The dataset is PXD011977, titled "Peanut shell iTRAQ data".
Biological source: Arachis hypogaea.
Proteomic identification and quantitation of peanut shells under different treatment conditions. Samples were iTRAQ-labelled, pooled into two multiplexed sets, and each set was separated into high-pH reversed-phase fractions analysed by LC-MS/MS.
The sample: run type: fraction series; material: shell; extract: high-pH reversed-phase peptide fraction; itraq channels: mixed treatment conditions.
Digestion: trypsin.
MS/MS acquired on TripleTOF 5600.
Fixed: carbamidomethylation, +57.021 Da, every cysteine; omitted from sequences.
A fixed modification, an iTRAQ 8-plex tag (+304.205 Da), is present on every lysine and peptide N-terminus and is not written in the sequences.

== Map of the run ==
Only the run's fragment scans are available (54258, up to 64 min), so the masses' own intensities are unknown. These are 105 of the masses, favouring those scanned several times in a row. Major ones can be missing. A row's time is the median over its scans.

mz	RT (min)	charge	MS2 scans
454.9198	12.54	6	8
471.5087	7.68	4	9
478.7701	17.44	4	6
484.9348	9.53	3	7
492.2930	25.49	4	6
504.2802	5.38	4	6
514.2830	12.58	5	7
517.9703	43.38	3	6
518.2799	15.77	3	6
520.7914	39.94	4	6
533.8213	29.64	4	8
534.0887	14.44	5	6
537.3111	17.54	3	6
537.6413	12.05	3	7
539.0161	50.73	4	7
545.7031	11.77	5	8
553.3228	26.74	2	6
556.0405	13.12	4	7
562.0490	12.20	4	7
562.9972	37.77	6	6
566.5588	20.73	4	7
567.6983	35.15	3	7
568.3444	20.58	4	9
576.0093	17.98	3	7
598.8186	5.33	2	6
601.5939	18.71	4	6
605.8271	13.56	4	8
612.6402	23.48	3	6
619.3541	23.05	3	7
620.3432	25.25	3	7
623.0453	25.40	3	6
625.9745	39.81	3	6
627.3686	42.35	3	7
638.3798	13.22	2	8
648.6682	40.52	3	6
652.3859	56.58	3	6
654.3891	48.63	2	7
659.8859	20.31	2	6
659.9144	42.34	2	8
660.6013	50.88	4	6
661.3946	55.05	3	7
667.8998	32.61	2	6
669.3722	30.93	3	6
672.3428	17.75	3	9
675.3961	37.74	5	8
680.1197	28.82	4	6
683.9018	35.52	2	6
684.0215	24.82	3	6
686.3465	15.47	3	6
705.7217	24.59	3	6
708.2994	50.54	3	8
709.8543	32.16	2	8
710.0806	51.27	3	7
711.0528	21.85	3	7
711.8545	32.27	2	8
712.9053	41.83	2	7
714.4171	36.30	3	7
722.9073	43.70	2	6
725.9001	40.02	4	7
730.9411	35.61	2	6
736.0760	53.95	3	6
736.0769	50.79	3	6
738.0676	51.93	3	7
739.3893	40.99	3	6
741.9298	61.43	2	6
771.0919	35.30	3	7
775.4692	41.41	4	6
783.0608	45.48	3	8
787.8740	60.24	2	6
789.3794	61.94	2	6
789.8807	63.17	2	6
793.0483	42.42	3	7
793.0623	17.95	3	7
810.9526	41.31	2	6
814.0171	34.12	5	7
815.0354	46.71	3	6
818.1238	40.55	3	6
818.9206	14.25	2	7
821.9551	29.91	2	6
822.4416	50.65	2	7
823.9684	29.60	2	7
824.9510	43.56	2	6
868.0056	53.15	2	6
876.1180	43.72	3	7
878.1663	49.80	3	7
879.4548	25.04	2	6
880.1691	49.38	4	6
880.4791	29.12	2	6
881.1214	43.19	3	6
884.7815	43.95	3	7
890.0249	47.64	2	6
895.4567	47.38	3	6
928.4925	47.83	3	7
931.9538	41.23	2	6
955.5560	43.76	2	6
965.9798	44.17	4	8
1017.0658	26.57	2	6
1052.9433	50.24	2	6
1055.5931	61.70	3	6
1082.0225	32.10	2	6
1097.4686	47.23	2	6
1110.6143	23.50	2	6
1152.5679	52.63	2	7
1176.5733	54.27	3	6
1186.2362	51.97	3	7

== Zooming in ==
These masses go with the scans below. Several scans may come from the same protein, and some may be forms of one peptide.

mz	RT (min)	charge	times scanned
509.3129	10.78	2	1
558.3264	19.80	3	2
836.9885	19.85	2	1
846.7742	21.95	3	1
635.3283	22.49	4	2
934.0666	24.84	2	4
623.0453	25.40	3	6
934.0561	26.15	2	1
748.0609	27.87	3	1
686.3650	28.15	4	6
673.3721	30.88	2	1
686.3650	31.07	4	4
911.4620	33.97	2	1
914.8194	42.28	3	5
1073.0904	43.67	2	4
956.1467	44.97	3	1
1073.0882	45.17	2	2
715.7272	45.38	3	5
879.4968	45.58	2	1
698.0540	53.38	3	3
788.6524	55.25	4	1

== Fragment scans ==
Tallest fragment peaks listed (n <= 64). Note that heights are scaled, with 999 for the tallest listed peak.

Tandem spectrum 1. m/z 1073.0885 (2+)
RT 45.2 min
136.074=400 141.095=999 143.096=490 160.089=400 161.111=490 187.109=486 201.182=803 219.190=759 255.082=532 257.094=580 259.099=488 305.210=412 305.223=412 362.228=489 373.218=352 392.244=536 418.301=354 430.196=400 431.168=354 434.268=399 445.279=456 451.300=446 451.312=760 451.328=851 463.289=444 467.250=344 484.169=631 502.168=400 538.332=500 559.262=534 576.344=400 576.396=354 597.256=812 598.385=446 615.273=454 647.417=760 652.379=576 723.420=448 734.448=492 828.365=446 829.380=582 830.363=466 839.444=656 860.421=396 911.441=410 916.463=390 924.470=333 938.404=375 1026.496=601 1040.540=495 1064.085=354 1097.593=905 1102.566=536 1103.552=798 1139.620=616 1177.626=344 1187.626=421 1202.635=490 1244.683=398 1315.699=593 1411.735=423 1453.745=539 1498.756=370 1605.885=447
Identified fragments:
ion	m/z
cleaved tag	305.210
b1	392.244
b2-H2O	445.279
y1	451.312
b2	463.289
y2	598.385
b5	734.448
precursor-H2O^2	1064.085
b8	1097.593
y7	1177.626
y9	1411.735
y10	1498.756
Peptide call: SALASSFETTFTFK [secure]
Source protein: Legume lectin domain-containing protein (Ahy_A07g036498, A0A445CGD5)

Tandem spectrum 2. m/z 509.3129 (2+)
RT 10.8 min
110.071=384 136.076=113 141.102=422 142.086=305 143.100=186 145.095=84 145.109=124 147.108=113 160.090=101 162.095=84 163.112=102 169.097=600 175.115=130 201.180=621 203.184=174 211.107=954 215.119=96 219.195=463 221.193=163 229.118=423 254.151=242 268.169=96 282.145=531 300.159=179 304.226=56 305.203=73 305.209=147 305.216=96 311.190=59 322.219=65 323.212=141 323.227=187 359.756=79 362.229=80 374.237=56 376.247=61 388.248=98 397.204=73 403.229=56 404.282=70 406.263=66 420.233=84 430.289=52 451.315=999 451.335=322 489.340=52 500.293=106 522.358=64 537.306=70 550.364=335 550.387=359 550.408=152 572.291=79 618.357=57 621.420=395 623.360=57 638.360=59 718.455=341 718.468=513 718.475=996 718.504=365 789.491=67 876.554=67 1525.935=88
Identified fragments: -
Peptide call: unidentified

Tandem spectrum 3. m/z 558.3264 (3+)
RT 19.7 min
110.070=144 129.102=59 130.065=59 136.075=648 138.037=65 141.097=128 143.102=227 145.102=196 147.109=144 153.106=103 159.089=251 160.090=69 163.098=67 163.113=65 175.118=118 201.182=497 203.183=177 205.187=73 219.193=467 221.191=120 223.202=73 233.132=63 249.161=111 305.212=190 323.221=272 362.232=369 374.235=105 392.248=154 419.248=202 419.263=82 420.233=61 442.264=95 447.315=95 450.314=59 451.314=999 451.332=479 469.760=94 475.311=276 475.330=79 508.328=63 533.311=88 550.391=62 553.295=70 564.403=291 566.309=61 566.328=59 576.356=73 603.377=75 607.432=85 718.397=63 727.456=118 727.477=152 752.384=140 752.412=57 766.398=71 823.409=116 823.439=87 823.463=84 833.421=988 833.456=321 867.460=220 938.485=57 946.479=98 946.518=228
Identified fragments:
ion	m/z
immonium Y	136.075
cleaved tag	305.212
b1	362.232
a2	447.315
y1	451.314
b2	475.311
y2	564.403
b3	603.377
b4	718.397
y3	727.456
b5	833.421
b6	946.518
Peptide call: GLQDDIYIK [secure]
Source protein: alpha-glucosidase (Ahy_B04g069934, A0A444ZE12)

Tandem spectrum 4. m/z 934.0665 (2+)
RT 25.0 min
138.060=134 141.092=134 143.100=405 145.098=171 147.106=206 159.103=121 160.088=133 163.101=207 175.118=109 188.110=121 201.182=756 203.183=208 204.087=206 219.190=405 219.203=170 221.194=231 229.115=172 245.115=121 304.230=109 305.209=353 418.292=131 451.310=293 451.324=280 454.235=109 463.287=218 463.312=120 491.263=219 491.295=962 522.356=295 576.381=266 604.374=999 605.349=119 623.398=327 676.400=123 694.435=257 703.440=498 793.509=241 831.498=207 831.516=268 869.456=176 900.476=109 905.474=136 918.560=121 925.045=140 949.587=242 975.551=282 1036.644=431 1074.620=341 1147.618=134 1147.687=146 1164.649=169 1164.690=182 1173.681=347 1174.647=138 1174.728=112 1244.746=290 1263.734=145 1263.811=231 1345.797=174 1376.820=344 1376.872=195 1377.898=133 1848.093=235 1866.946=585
Identified fragments:
ion	m/z
cleaved tag	305.209
y1	451.324
a1	463.287
b1	491.295
y2	522.356
a2	576.381
b2	604.374
y3	623.398
y4	694.435
b3	703.440
y5	793.509
b4	831.498
precursor-H2O^2	925.045
y7	949.587
b6	975.551
y8	1036.644
b7	1074.620
y9	1164.690
b8	1173.681
b9	1244.746
y10	1263.734
b10	1345.797
y11	1376.820
Peptide call: WIVQSGVVATAK [secure]
Source protein: Legume lectin domain-containing protein (Ahy_A07g036498, A0A445CGD5)

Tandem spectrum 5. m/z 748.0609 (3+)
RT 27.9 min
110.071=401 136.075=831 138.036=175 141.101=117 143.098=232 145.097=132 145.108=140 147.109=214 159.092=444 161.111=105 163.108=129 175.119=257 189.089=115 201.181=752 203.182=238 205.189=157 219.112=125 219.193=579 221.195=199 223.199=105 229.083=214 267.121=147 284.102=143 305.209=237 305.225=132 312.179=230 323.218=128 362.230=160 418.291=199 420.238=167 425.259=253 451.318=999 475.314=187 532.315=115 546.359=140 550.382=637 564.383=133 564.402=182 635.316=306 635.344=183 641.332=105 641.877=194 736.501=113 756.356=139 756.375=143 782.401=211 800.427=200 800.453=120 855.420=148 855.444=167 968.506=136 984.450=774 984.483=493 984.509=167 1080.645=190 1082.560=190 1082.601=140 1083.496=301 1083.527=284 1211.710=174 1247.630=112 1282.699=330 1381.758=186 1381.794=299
Identified fragments:
ion	m/z
immonium Y	136.075
b1	362.230
y1	451.318
y2	550.382
y4	736.501
b5	782.401
b7	984.450
b8	1083.527
Peptide call: GGSEFSDVYMESVVK [probable]
Source protein: Uncharacterized protein (Ahy_A02g005429, A0A445E6P6)

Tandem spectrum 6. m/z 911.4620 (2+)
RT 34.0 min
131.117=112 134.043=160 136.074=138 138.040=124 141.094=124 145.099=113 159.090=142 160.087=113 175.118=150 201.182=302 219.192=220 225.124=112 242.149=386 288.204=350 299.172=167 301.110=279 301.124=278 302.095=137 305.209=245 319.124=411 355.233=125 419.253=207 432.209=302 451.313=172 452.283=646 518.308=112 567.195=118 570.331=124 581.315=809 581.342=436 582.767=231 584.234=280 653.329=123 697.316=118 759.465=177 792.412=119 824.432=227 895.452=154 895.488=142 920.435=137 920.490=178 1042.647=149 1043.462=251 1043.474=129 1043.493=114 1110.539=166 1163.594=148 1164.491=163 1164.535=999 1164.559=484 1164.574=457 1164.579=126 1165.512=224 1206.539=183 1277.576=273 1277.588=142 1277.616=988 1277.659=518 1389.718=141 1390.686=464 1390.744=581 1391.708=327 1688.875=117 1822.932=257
Identified fragments:
ion	m/z
y1	134.043
internal LQG	299.172
y3-H2O	301.110
y3-NH3	302.095
cleaved tag	305.209
y3	319.124
internal ILQ	355.233
y4	432.209
b1	452.283
b2	581.315
internal PNQEDL	697.316
b4	792.412
b5	920.490
b7	1164.559
b8	1277.616
b12	1688.875
Peptide call: FEPNQEDLILQGD [secure]
Source protein: Legume lectin domain-containing protein (Ahy_A07g036498, A0A445CGD5)

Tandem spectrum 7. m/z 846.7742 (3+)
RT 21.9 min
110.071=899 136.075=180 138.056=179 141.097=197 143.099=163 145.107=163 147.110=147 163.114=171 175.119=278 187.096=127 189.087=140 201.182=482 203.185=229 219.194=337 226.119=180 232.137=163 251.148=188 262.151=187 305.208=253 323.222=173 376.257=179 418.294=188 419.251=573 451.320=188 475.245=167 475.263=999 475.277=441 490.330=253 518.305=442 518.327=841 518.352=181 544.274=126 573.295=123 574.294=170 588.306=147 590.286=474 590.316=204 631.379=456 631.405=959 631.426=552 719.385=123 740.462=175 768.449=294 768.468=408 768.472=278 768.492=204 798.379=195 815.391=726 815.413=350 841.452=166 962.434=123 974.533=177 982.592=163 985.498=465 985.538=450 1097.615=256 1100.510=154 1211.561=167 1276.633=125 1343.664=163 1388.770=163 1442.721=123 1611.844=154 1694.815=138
Identified fragments:
ion	m/z
immonium H	110.071
y1	175.119
internal PQ	226.119
y2	232.137
internal LH	251.148
cleaved tag	305.208
b1	419.251
y5	475.263
a2	490.330
b2	518.327
y6	590.286
b3	631.405
b4	768.468
y8-NH3	798.379
y8	815.391
b6	982.592
y10	985.498
y11	1100.510
y12-NH3	1211.561
Peptide call: NVLHLTNVDQN(+0.98)GLPQN(+0.98)GSVGR [probable]
Source protein: Legume lectin domain-containing protein (Ahy_A07g036498, A0A445CGD5)

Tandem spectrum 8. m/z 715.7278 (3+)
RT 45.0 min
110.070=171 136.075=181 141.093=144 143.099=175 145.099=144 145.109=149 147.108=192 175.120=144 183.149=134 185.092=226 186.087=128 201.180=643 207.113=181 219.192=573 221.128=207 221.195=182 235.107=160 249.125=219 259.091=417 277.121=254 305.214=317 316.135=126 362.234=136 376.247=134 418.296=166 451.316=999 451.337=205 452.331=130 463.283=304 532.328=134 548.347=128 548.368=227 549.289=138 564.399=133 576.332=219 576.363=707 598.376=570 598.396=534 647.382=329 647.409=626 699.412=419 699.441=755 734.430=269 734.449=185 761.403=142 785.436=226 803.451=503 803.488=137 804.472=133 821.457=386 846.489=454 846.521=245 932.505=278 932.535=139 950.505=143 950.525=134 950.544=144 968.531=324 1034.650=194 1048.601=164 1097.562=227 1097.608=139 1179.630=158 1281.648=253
The same neutral mass as scan 1, at another charge and at about the same time. Shared peaks include that scan's b2, b5, y1 and y2.
Identified fragments:
ion	m/z
internal SF-CO	207.113
internal SF	235.107
cleaved tag	305.214
y1	451.316
b2	463.283
a3	548.368
b3	576.363
y2	598.396
b4	647.409
y3	699.441
b5	734.430
b6-H2O	803.451
b6	821.457
y4	846.489
b7-H2O	950.525
b7	968.531
y6	1048.601
b8	1097.562
b10-H2O	1281.648
Peptide call: SALASSFETTFTFK [secure]
Source protein: Legume lectin domain-containing protein (Ahy_A07g036498, A0A445CGD5)

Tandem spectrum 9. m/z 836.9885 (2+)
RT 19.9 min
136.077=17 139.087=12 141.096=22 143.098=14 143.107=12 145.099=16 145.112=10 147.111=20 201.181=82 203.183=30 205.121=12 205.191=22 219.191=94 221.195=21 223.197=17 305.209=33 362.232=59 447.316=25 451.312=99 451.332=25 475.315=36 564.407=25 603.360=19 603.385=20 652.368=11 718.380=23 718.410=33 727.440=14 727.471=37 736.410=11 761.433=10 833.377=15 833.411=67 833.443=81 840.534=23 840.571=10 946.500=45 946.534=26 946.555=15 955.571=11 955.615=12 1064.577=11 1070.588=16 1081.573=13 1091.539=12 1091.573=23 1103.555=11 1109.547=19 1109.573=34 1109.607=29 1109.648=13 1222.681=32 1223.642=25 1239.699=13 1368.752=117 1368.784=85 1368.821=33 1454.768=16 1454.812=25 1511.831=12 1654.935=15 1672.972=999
Same neutral mass as scan 3, at another charge and at about the same time. Recurring here: scan 3's b1, b2, b3, b4, b6, y1, y2 and y3.
Identified fragments:
ion	m/z
immonium Y	136.077
cleaved tag	305.209
b1	362.232
a2	447.316
y1	451.312
b2	475.315
y2	564.407
b3	603.385
b4	718.410
y3	727.471
b5	833.443
y4	840.534
b6	946.500
y5	955.571
y6	1070.588
a7	1081.573
b7-H2O	1091.573
b7	1109.573
b8	1222.681
precursor	1672.972
Peptide call: GLQDDIYIK [secure]
Source protein: alpha-glucosidase (Ahy_B04g069934, A0A444ZE12)

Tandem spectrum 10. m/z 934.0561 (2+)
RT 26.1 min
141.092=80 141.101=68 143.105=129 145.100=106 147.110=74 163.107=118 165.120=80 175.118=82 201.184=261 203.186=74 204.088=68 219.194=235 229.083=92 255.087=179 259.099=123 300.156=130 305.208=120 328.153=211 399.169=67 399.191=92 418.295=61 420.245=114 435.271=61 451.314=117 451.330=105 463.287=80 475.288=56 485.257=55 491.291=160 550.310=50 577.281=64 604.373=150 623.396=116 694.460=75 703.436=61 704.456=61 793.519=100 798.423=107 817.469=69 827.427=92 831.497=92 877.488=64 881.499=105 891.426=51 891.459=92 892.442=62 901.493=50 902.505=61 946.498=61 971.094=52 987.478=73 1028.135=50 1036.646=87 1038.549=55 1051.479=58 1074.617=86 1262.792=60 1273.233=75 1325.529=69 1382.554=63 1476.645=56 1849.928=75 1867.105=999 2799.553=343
Same precursor as scan 4. The peaks in common include that scan's b2, b3, b4, b7, y1, y3, y5 and y8.
Identified fragments:
ion	m/z
cleaved tag	305.208
y1	451.314
a1	463.287
b1	491.291
b2	604.373
y3	623.396
b3	703.436
y5	793.519
b4	831.497
b5-NH3	901.493
y8	1036.646
b7	1074.617
precursor	1867.105
Peptide call: WIVQSGVVATAK [probable]
Source protein: Legume lectin domain-containing protein (Ahy_A07g036498, A0A445CGD5)

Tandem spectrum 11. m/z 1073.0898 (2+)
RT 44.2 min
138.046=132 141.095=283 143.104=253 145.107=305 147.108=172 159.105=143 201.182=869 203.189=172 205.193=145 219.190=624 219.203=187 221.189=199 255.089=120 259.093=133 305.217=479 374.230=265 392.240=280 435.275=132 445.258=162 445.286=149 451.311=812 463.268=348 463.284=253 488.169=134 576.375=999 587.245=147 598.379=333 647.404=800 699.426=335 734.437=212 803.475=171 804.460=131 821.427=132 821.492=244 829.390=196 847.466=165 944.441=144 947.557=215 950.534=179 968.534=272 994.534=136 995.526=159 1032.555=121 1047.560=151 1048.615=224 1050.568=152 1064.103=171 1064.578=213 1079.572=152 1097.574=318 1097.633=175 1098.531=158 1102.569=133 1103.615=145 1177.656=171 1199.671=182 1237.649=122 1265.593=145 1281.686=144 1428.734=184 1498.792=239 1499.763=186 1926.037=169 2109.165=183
The same precursor as scan 1. The peaks in common include that scan's b1, b2, b5, b8, y1 and y2.
Identified fragments:
ion	m/z
b1	392.240
y1	451.311
b2	463.284
b3	576.375
y2	598.379
b4	647.404
y3	699.426
b5	734.437
y5	947.557
b7-H2O	950.534
b7	968.534
y6	1048.615
precursor-H2O^2	1064.103
precursor-NH3^2	1064.578
b8-H2O	1079.572
b8	1097.574
y7	1177.656
b10-H2O	1281.686
b11-H2O	1428.734
y10	1498.792
Peptide call: SALASSFETTFTFK [secure]
Source protein: Legume lectin domain-containing protein (Ahy_A07g036498, A0A445CGD5)

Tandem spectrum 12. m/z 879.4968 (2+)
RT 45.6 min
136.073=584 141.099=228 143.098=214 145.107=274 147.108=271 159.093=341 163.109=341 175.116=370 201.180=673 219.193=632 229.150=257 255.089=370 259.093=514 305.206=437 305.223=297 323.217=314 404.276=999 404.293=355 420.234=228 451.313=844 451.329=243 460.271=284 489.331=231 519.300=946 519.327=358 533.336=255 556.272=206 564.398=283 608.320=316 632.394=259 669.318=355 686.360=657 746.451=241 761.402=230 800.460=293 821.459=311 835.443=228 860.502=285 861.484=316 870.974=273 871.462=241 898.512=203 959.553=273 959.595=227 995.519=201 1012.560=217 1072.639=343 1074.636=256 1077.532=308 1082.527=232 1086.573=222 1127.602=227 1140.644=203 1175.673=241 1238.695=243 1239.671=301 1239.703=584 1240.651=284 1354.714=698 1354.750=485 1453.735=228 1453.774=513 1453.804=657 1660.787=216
Identified fragments:
ion	m/z
immonium W	159.093
y1	175.116
b1	404.276
y3	460.271
b2	519.300
b3	632.394
y5	686.360
precursor-NH3^2	870.974
y7	898.512
b6	959.553
y8-NH3	995.519
y8	1012.560
b7	1072.639
y10	1239.671
y11	1354.714
Peptide call: VDLNNVLPEWVR [secure]
Source protein: Legume lectin domain-containing protein (Ahy_A07g036498, A0A445CGD5)

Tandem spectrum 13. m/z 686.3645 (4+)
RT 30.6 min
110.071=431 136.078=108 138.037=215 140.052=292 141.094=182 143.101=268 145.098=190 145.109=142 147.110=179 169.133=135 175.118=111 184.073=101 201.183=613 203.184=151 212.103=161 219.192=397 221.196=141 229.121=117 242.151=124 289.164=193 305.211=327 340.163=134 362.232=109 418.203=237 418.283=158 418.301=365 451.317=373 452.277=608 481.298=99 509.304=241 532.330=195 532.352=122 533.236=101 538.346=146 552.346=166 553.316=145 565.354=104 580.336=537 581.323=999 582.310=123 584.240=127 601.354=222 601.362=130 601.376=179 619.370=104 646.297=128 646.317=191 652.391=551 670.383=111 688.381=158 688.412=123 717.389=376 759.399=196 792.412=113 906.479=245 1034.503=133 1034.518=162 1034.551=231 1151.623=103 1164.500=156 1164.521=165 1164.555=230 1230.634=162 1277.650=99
Compared with scan 6, the neutral mass is about 920.52 Da heavier. Recurring here: scan 6's b1, b2, b4 and b7.
Identified fragments:
ion	m/z
cleaved tag	305.211
internal PNQ	340.163
y1	451.317
b1	452.277
y2	565.354
b2	581.323
y3	652.391
b4	792.412
b7	1164.555
b8	1277.650
Peptide call: FEPNQEDLILQGDSSISNK [probable]
Source protein: Legume lectin domain-containing protein (Ahy_A07g036498, A0A445CGD5)

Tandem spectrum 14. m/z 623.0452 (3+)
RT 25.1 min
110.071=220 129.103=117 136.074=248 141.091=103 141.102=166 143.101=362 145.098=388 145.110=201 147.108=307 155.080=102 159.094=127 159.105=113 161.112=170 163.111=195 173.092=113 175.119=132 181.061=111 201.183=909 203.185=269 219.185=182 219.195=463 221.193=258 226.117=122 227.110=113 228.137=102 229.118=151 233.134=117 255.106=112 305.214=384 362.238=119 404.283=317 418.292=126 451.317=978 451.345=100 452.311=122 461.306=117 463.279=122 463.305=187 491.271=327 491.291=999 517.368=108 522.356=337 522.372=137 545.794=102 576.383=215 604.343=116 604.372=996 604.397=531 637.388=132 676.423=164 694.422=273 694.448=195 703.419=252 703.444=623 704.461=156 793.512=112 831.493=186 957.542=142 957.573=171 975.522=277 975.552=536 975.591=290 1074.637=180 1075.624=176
Same neutral mass as scan 4, in a different charge state and at about the same time. The peaks in common include scan 4's b3, b4, b6, b7, y1, y2, y4 and y5.
Identified fragments:
ion	m/z
immonium W	159.094
cleaved tag	305.214
y1	451.317
a1	463.305
b1	491.291
y2	522.356
a2	576.383
b2	604.372
y4-H2O	676.423
y4	694.448
b3	703.444
y5	793.512
b4	831.493
b6-H2O	957.542
b6	975.552
b7	1074.637
Peptide call: WIVQSGVVATAK [secure]
Source protein: Legume lectin domain-containing protein (Ahy_A07g036498, A0A445CGD5)

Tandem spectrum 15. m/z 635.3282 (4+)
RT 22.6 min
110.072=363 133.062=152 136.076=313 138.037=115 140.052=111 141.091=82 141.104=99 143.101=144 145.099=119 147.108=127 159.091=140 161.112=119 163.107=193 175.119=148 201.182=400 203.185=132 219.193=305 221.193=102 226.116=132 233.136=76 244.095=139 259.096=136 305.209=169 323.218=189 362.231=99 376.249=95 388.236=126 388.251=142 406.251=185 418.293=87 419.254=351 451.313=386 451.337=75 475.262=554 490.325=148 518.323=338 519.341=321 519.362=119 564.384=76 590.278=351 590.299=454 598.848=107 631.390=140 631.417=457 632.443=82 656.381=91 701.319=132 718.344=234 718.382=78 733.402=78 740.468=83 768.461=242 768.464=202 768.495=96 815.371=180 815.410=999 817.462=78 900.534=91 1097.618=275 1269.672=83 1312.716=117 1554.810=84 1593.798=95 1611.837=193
Same neutral mass as scan 7, at another charge. A modification may sit on another residue here, which would move the fragments between the two sites. The peaks in common include that scan's b1, b2, b3, b4, y1, y5, y6 and y8.
Identified fragments:
ion	m/z
immonium H	110.072
y1	175.119
b1	419.254
y5	475.262
a2	490.325
b2	518.323
y6	590.299
b8^2	598.848
b3	631.417
y7-NH3	701.319
y7	718.344
a4	740.468
b4	768.464
y8	815.410
b7	1097.618
b12-NH3	1593.798
Peptide call: NVLHLTN(+0.98)VDQNGLPQN(+0.98)GSVGR [favoured] or NVLHLTNVDQN(+0.98)GLPQN(+0.98)GSVGR [outside chance]
The site of the modification is ambiguous.
Source protein: Legume lectin domain-containing protein (Ahy_A07g036498, A0A445CGD5)

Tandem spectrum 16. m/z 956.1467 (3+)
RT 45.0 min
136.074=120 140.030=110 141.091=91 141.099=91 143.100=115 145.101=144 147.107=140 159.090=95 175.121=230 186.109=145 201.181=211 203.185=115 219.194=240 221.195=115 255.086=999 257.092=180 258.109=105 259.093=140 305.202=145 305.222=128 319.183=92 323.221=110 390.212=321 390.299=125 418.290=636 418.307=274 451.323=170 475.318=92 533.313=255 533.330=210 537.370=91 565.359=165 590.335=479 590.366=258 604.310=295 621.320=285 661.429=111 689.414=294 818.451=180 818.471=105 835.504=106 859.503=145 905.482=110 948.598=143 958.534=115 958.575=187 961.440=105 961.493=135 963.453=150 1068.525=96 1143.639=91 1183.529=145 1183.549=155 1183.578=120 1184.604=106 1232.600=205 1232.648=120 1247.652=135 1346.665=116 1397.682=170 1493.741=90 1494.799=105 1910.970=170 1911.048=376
Identified fragments:
ion	m/z
immonium W	159.090
y1	175.121
a1	390.299
b1	418.290
b2	475.318
b3	590.335
y5	621.320
b7	958.534
b9	1143.639
y11	1232.600
Peptide call: IGDPTAVGQEQFSPSSPGWPAFMR [probable]
Source protein: FAD synthase (Ahy_B06g082569, A0A444YNT7)
Likely co-fragmented peptide: LFVGNLPFDVDSQR, charge 2, m/z 956.02; its peaks: y3 390.212, b5 835.504, y8 963.453, y12 1346.665, y13 1493.741

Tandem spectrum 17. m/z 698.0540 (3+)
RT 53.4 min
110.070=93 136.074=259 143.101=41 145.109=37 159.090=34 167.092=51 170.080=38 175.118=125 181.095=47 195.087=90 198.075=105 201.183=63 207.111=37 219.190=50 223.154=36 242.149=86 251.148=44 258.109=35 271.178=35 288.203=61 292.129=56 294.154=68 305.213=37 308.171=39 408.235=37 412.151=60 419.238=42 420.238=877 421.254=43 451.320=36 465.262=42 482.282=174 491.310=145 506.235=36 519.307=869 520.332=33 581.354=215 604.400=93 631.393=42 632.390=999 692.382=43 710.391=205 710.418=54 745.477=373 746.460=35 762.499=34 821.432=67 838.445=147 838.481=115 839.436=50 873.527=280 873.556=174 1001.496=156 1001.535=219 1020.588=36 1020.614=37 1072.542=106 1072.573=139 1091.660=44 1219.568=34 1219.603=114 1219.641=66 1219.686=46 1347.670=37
Identified fragments:
ion	m/z
immonium H	110.070
immonium Y	136.074
internal GH-CO	167.092
y1	175.118
internal GH	195.087
internal HL-CO	223.154
internal LQ	242.149
internal HL	251.148
internal QE	258.109
y2-NH3	271.178
y2	288.203
internal YQ	292.129
internal VGH	294.154
cleaved tag	305.213
internal GHL	308.171
y3-NH3	408.235
b1	420.238
y4-NH3	465.262
y4	482.282
a2	491.310
b2	519.307
y5	581.354
a3	604.400
b3	632.390
precursor-NH3^3	692.382
y6	710.391
b4	745.477
y7-NH3	821.432
y7	838.445
b5	873.527
y8	1001.535
b6	1020.614
y9	1072.542
b7	1091.660
y10	1219.603
y11	1347.670
Peptide call: DVILQFAYQEVGHLR [secure]
Source protein: Desiccation-related protein PCC13-62 (Ahy_B01g055454, A0A445AWA2)

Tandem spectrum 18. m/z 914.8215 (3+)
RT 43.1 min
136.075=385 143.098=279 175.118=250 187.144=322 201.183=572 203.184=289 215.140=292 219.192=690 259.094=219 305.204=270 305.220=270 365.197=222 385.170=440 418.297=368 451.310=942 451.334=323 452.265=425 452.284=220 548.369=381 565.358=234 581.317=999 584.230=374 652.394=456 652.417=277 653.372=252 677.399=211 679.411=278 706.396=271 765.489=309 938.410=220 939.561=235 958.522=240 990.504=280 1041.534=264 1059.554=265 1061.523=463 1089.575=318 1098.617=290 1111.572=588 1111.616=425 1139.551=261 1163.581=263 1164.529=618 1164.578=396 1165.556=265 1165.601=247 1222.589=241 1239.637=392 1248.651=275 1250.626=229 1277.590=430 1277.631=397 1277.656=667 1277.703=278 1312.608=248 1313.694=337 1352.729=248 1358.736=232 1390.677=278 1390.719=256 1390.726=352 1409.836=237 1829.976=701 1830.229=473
The same neutral mass as scan 13, at another charge, but 12 min later. The peaks in common include scan 13's b1, b2, b8, y1, y2 and y3.
Identified fragments:
ion	m/z
y1	451.310
b1	452.284
y2	565.358
b2	581.317
internal PNQED	584.230
y3	652.394
y4	765.489
y8	1111.572
b7	1164.529
y9	1239.637
b8	1277.631
y10	1352.729
b9	1390.719
Peptide call: FEPNQEDLILQGDSSISNK [secure]
Source protein: Legume lectin domain-containing protein (Ahy_A07g036498, A0A445CGD5)

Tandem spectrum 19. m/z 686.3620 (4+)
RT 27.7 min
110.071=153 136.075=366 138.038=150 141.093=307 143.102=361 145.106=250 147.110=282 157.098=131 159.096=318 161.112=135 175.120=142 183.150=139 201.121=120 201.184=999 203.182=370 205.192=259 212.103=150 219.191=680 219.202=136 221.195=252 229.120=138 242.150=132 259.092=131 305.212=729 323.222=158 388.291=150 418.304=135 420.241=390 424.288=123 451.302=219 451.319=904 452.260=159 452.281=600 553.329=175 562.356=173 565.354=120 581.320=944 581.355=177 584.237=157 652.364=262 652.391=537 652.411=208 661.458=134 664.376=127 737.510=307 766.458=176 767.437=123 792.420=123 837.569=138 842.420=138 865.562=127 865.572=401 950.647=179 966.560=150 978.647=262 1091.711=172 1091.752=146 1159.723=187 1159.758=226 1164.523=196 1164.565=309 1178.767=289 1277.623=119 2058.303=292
Same precursor as scan 13, but 3 min earlier. Recurring here: scan 13's b1, b2, b4, b7, b8, y1, y2 and y3.
Identified fragments:
ion	m/z
cleaved tag	305.212
a1	424.288
y1	451.319
b1	452.281
a2	553.329
y2	565.354
b2	581.320
y3	652.391
b4	792.420
b7	1164.565
b8	1277.623
Peptide call: FEPNQEDLILQGDSSISNK [probable]
Source protein: Legume lectin domain-containing protein (Ahy_A07g036498, A0A445CGD5)

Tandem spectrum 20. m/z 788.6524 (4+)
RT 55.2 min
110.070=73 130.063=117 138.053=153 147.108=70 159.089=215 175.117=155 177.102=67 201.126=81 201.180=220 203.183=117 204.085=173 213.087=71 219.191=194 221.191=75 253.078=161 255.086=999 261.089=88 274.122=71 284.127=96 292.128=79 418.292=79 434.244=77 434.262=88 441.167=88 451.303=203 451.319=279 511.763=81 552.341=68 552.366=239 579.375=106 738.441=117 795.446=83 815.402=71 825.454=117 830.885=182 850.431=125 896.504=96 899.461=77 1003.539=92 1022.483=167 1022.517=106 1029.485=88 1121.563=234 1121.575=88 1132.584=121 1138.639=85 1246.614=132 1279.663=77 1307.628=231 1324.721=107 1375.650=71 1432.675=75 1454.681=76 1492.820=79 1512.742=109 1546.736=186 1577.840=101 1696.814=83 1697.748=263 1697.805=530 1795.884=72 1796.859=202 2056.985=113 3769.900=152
Identified fragments:
ion	m/z
immonium H	110.070
immonium W	159.089
b1	434.262
y1	451.319
y2	552.366
y3	738.441
y5	896.504
b7	1022.483
b8	1121.563
b9	1307.628
b13	1697.805
b14	1796.859
b16	2056.985
Peptide call: EHGHAGEVWFGADVMEVVASWTK picked at isotope +1 [secure]
Source protein: Protein-lysine N-methyltransferase Ahy_B04g071885 (Ahy_B04g071885, A0A444ZLW1)

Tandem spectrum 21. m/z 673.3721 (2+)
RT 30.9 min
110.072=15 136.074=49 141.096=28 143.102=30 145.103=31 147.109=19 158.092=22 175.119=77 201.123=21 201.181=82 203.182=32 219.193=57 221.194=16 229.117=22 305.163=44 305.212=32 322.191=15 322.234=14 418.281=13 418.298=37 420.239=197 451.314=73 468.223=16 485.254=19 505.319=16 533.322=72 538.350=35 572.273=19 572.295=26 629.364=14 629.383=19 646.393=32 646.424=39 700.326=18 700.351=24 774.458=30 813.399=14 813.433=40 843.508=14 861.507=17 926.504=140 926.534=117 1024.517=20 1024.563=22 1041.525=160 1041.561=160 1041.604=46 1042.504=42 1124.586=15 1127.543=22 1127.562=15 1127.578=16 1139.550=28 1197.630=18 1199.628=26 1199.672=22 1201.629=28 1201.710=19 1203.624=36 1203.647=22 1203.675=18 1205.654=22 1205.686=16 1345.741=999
Identified fragments:
ion	m/z
immonium Y	136.074
y1-NH3	158.092
y1	175.119
y2-NH3	305.163
cleaved tag	305.212
y2	322.191
b1	420.239
y3-NH3	468.223
y3	485.254
a2	505.319
b2	533.322
y4	572.273
y5	700.351
b4	774.458
y6	813.433
b5	861.507
y7	926.504
b6	1024.563
precursor	1345.741
Peptide call: DLLQSYFR [secure]
Source protein: BRO1 domain-containing protein (Ahy_A09g042126, A0A445BEV0)

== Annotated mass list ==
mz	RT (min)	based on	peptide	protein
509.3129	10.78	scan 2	not assigned	-
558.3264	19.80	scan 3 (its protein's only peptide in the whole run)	GLQDDIYIK	alpha-glucosidase (A0A444ZE12) (rests on one peptide)
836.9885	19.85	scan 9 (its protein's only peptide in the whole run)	GLQDDIYIK	alpha-glucosidase (A0A444ZE12) (rests on one peptide)
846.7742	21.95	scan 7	NVLHLTNVDQN(+0.98)GLPQN(+0.98)GSVGR	Legume lectin domain-containing protein (A0A445CGD5)
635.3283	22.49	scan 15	NVLHLTN(+0.98)VDQNGLPQN(+0.98)GSVGR (site uncertain)	Legume lectin domain-containing protein (A0A445CGD5)
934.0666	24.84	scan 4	WIVQSGVVATAK	Legume lectin domain-containing protein (A0A445CGD5)
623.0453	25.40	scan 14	WIVQSGVVATAK	Legume lectin domain-containing protein (A0A445CGD5)
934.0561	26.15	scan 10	WIVQSGVVATAK	Legume lectin domain-containing protein (A0A445CGD5)
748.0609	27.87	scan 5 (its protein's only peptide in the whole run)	GGSEFSDVYMESVVK	Uncharacterized protein (A0A445E6P6) (rests on one peptide)
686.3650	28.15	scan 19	FEPNQEDLILQGDSSISNK	Legume lectin domain-containing protein (A0A445CGD5)
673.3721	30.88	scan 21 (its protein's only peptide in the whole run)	DLLQSYFR	BRO1 domain-containing protein (A0A445BEV0) (rests on one peptide)
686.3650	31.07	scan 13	FEPNQEDLILQGDSSISNK	Legume lectin domain-containing protein (A0A445CGD5)
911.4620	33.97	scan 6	FEPNQEDLILQGD	Legume lectin domain-containing protein (A0A445CGD5)
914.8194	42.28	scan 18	FEPNQEDLILQGDSSISNK	Legume lectin domain-containing protein (A0A445CGD5)
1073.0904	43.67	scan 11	SALASSFETTFTFK	Legume lectin domain-containing protein (A0A445CGD5)
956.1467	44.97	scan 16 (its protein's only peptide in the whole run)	IGDPTAVGQEQFSPSSPGWPAFMR	FAD synthase (A0A444YNT7) (rests on one peptide)
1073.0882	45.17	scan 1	SALASSFETTFTFK	Legume lectin domain-containing protein (A0A445CGD5)
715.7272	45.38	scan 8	SALASSFETTFTFK	Legume lectin domain-containing protein (A0A445CGD5)
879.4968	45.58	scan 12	VDLNNVLPEWVR	Legume lectin domain-containing protein (A0A445CGD5)
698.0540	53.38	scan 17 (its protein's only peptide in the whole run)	DVILQFAYQEVGHLR	Desiccation-related protein PCC13-62 (A0A445AWA2) (rests on one peptide)
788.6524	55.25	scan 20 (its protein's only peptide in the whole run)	EHGHAGEVWFGADVMEVVASWTK picked at isotope +1	Protein-lysine N-methyltransferase Ahy_B04g071885 (A0A444ZLW1) (rests on one peptide)

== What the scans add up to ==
- Scans 1, 4, 6, 7, 8, 10, 11, 12, 13, 14, 15, 18 and 19: 6 peptides of Legume lectin domain-containing protein (Ahy_A07g036498, A0A445CGD5). These scans cover residues 11-50, 63-76, 158-169 and 197-208 of its 278 residues.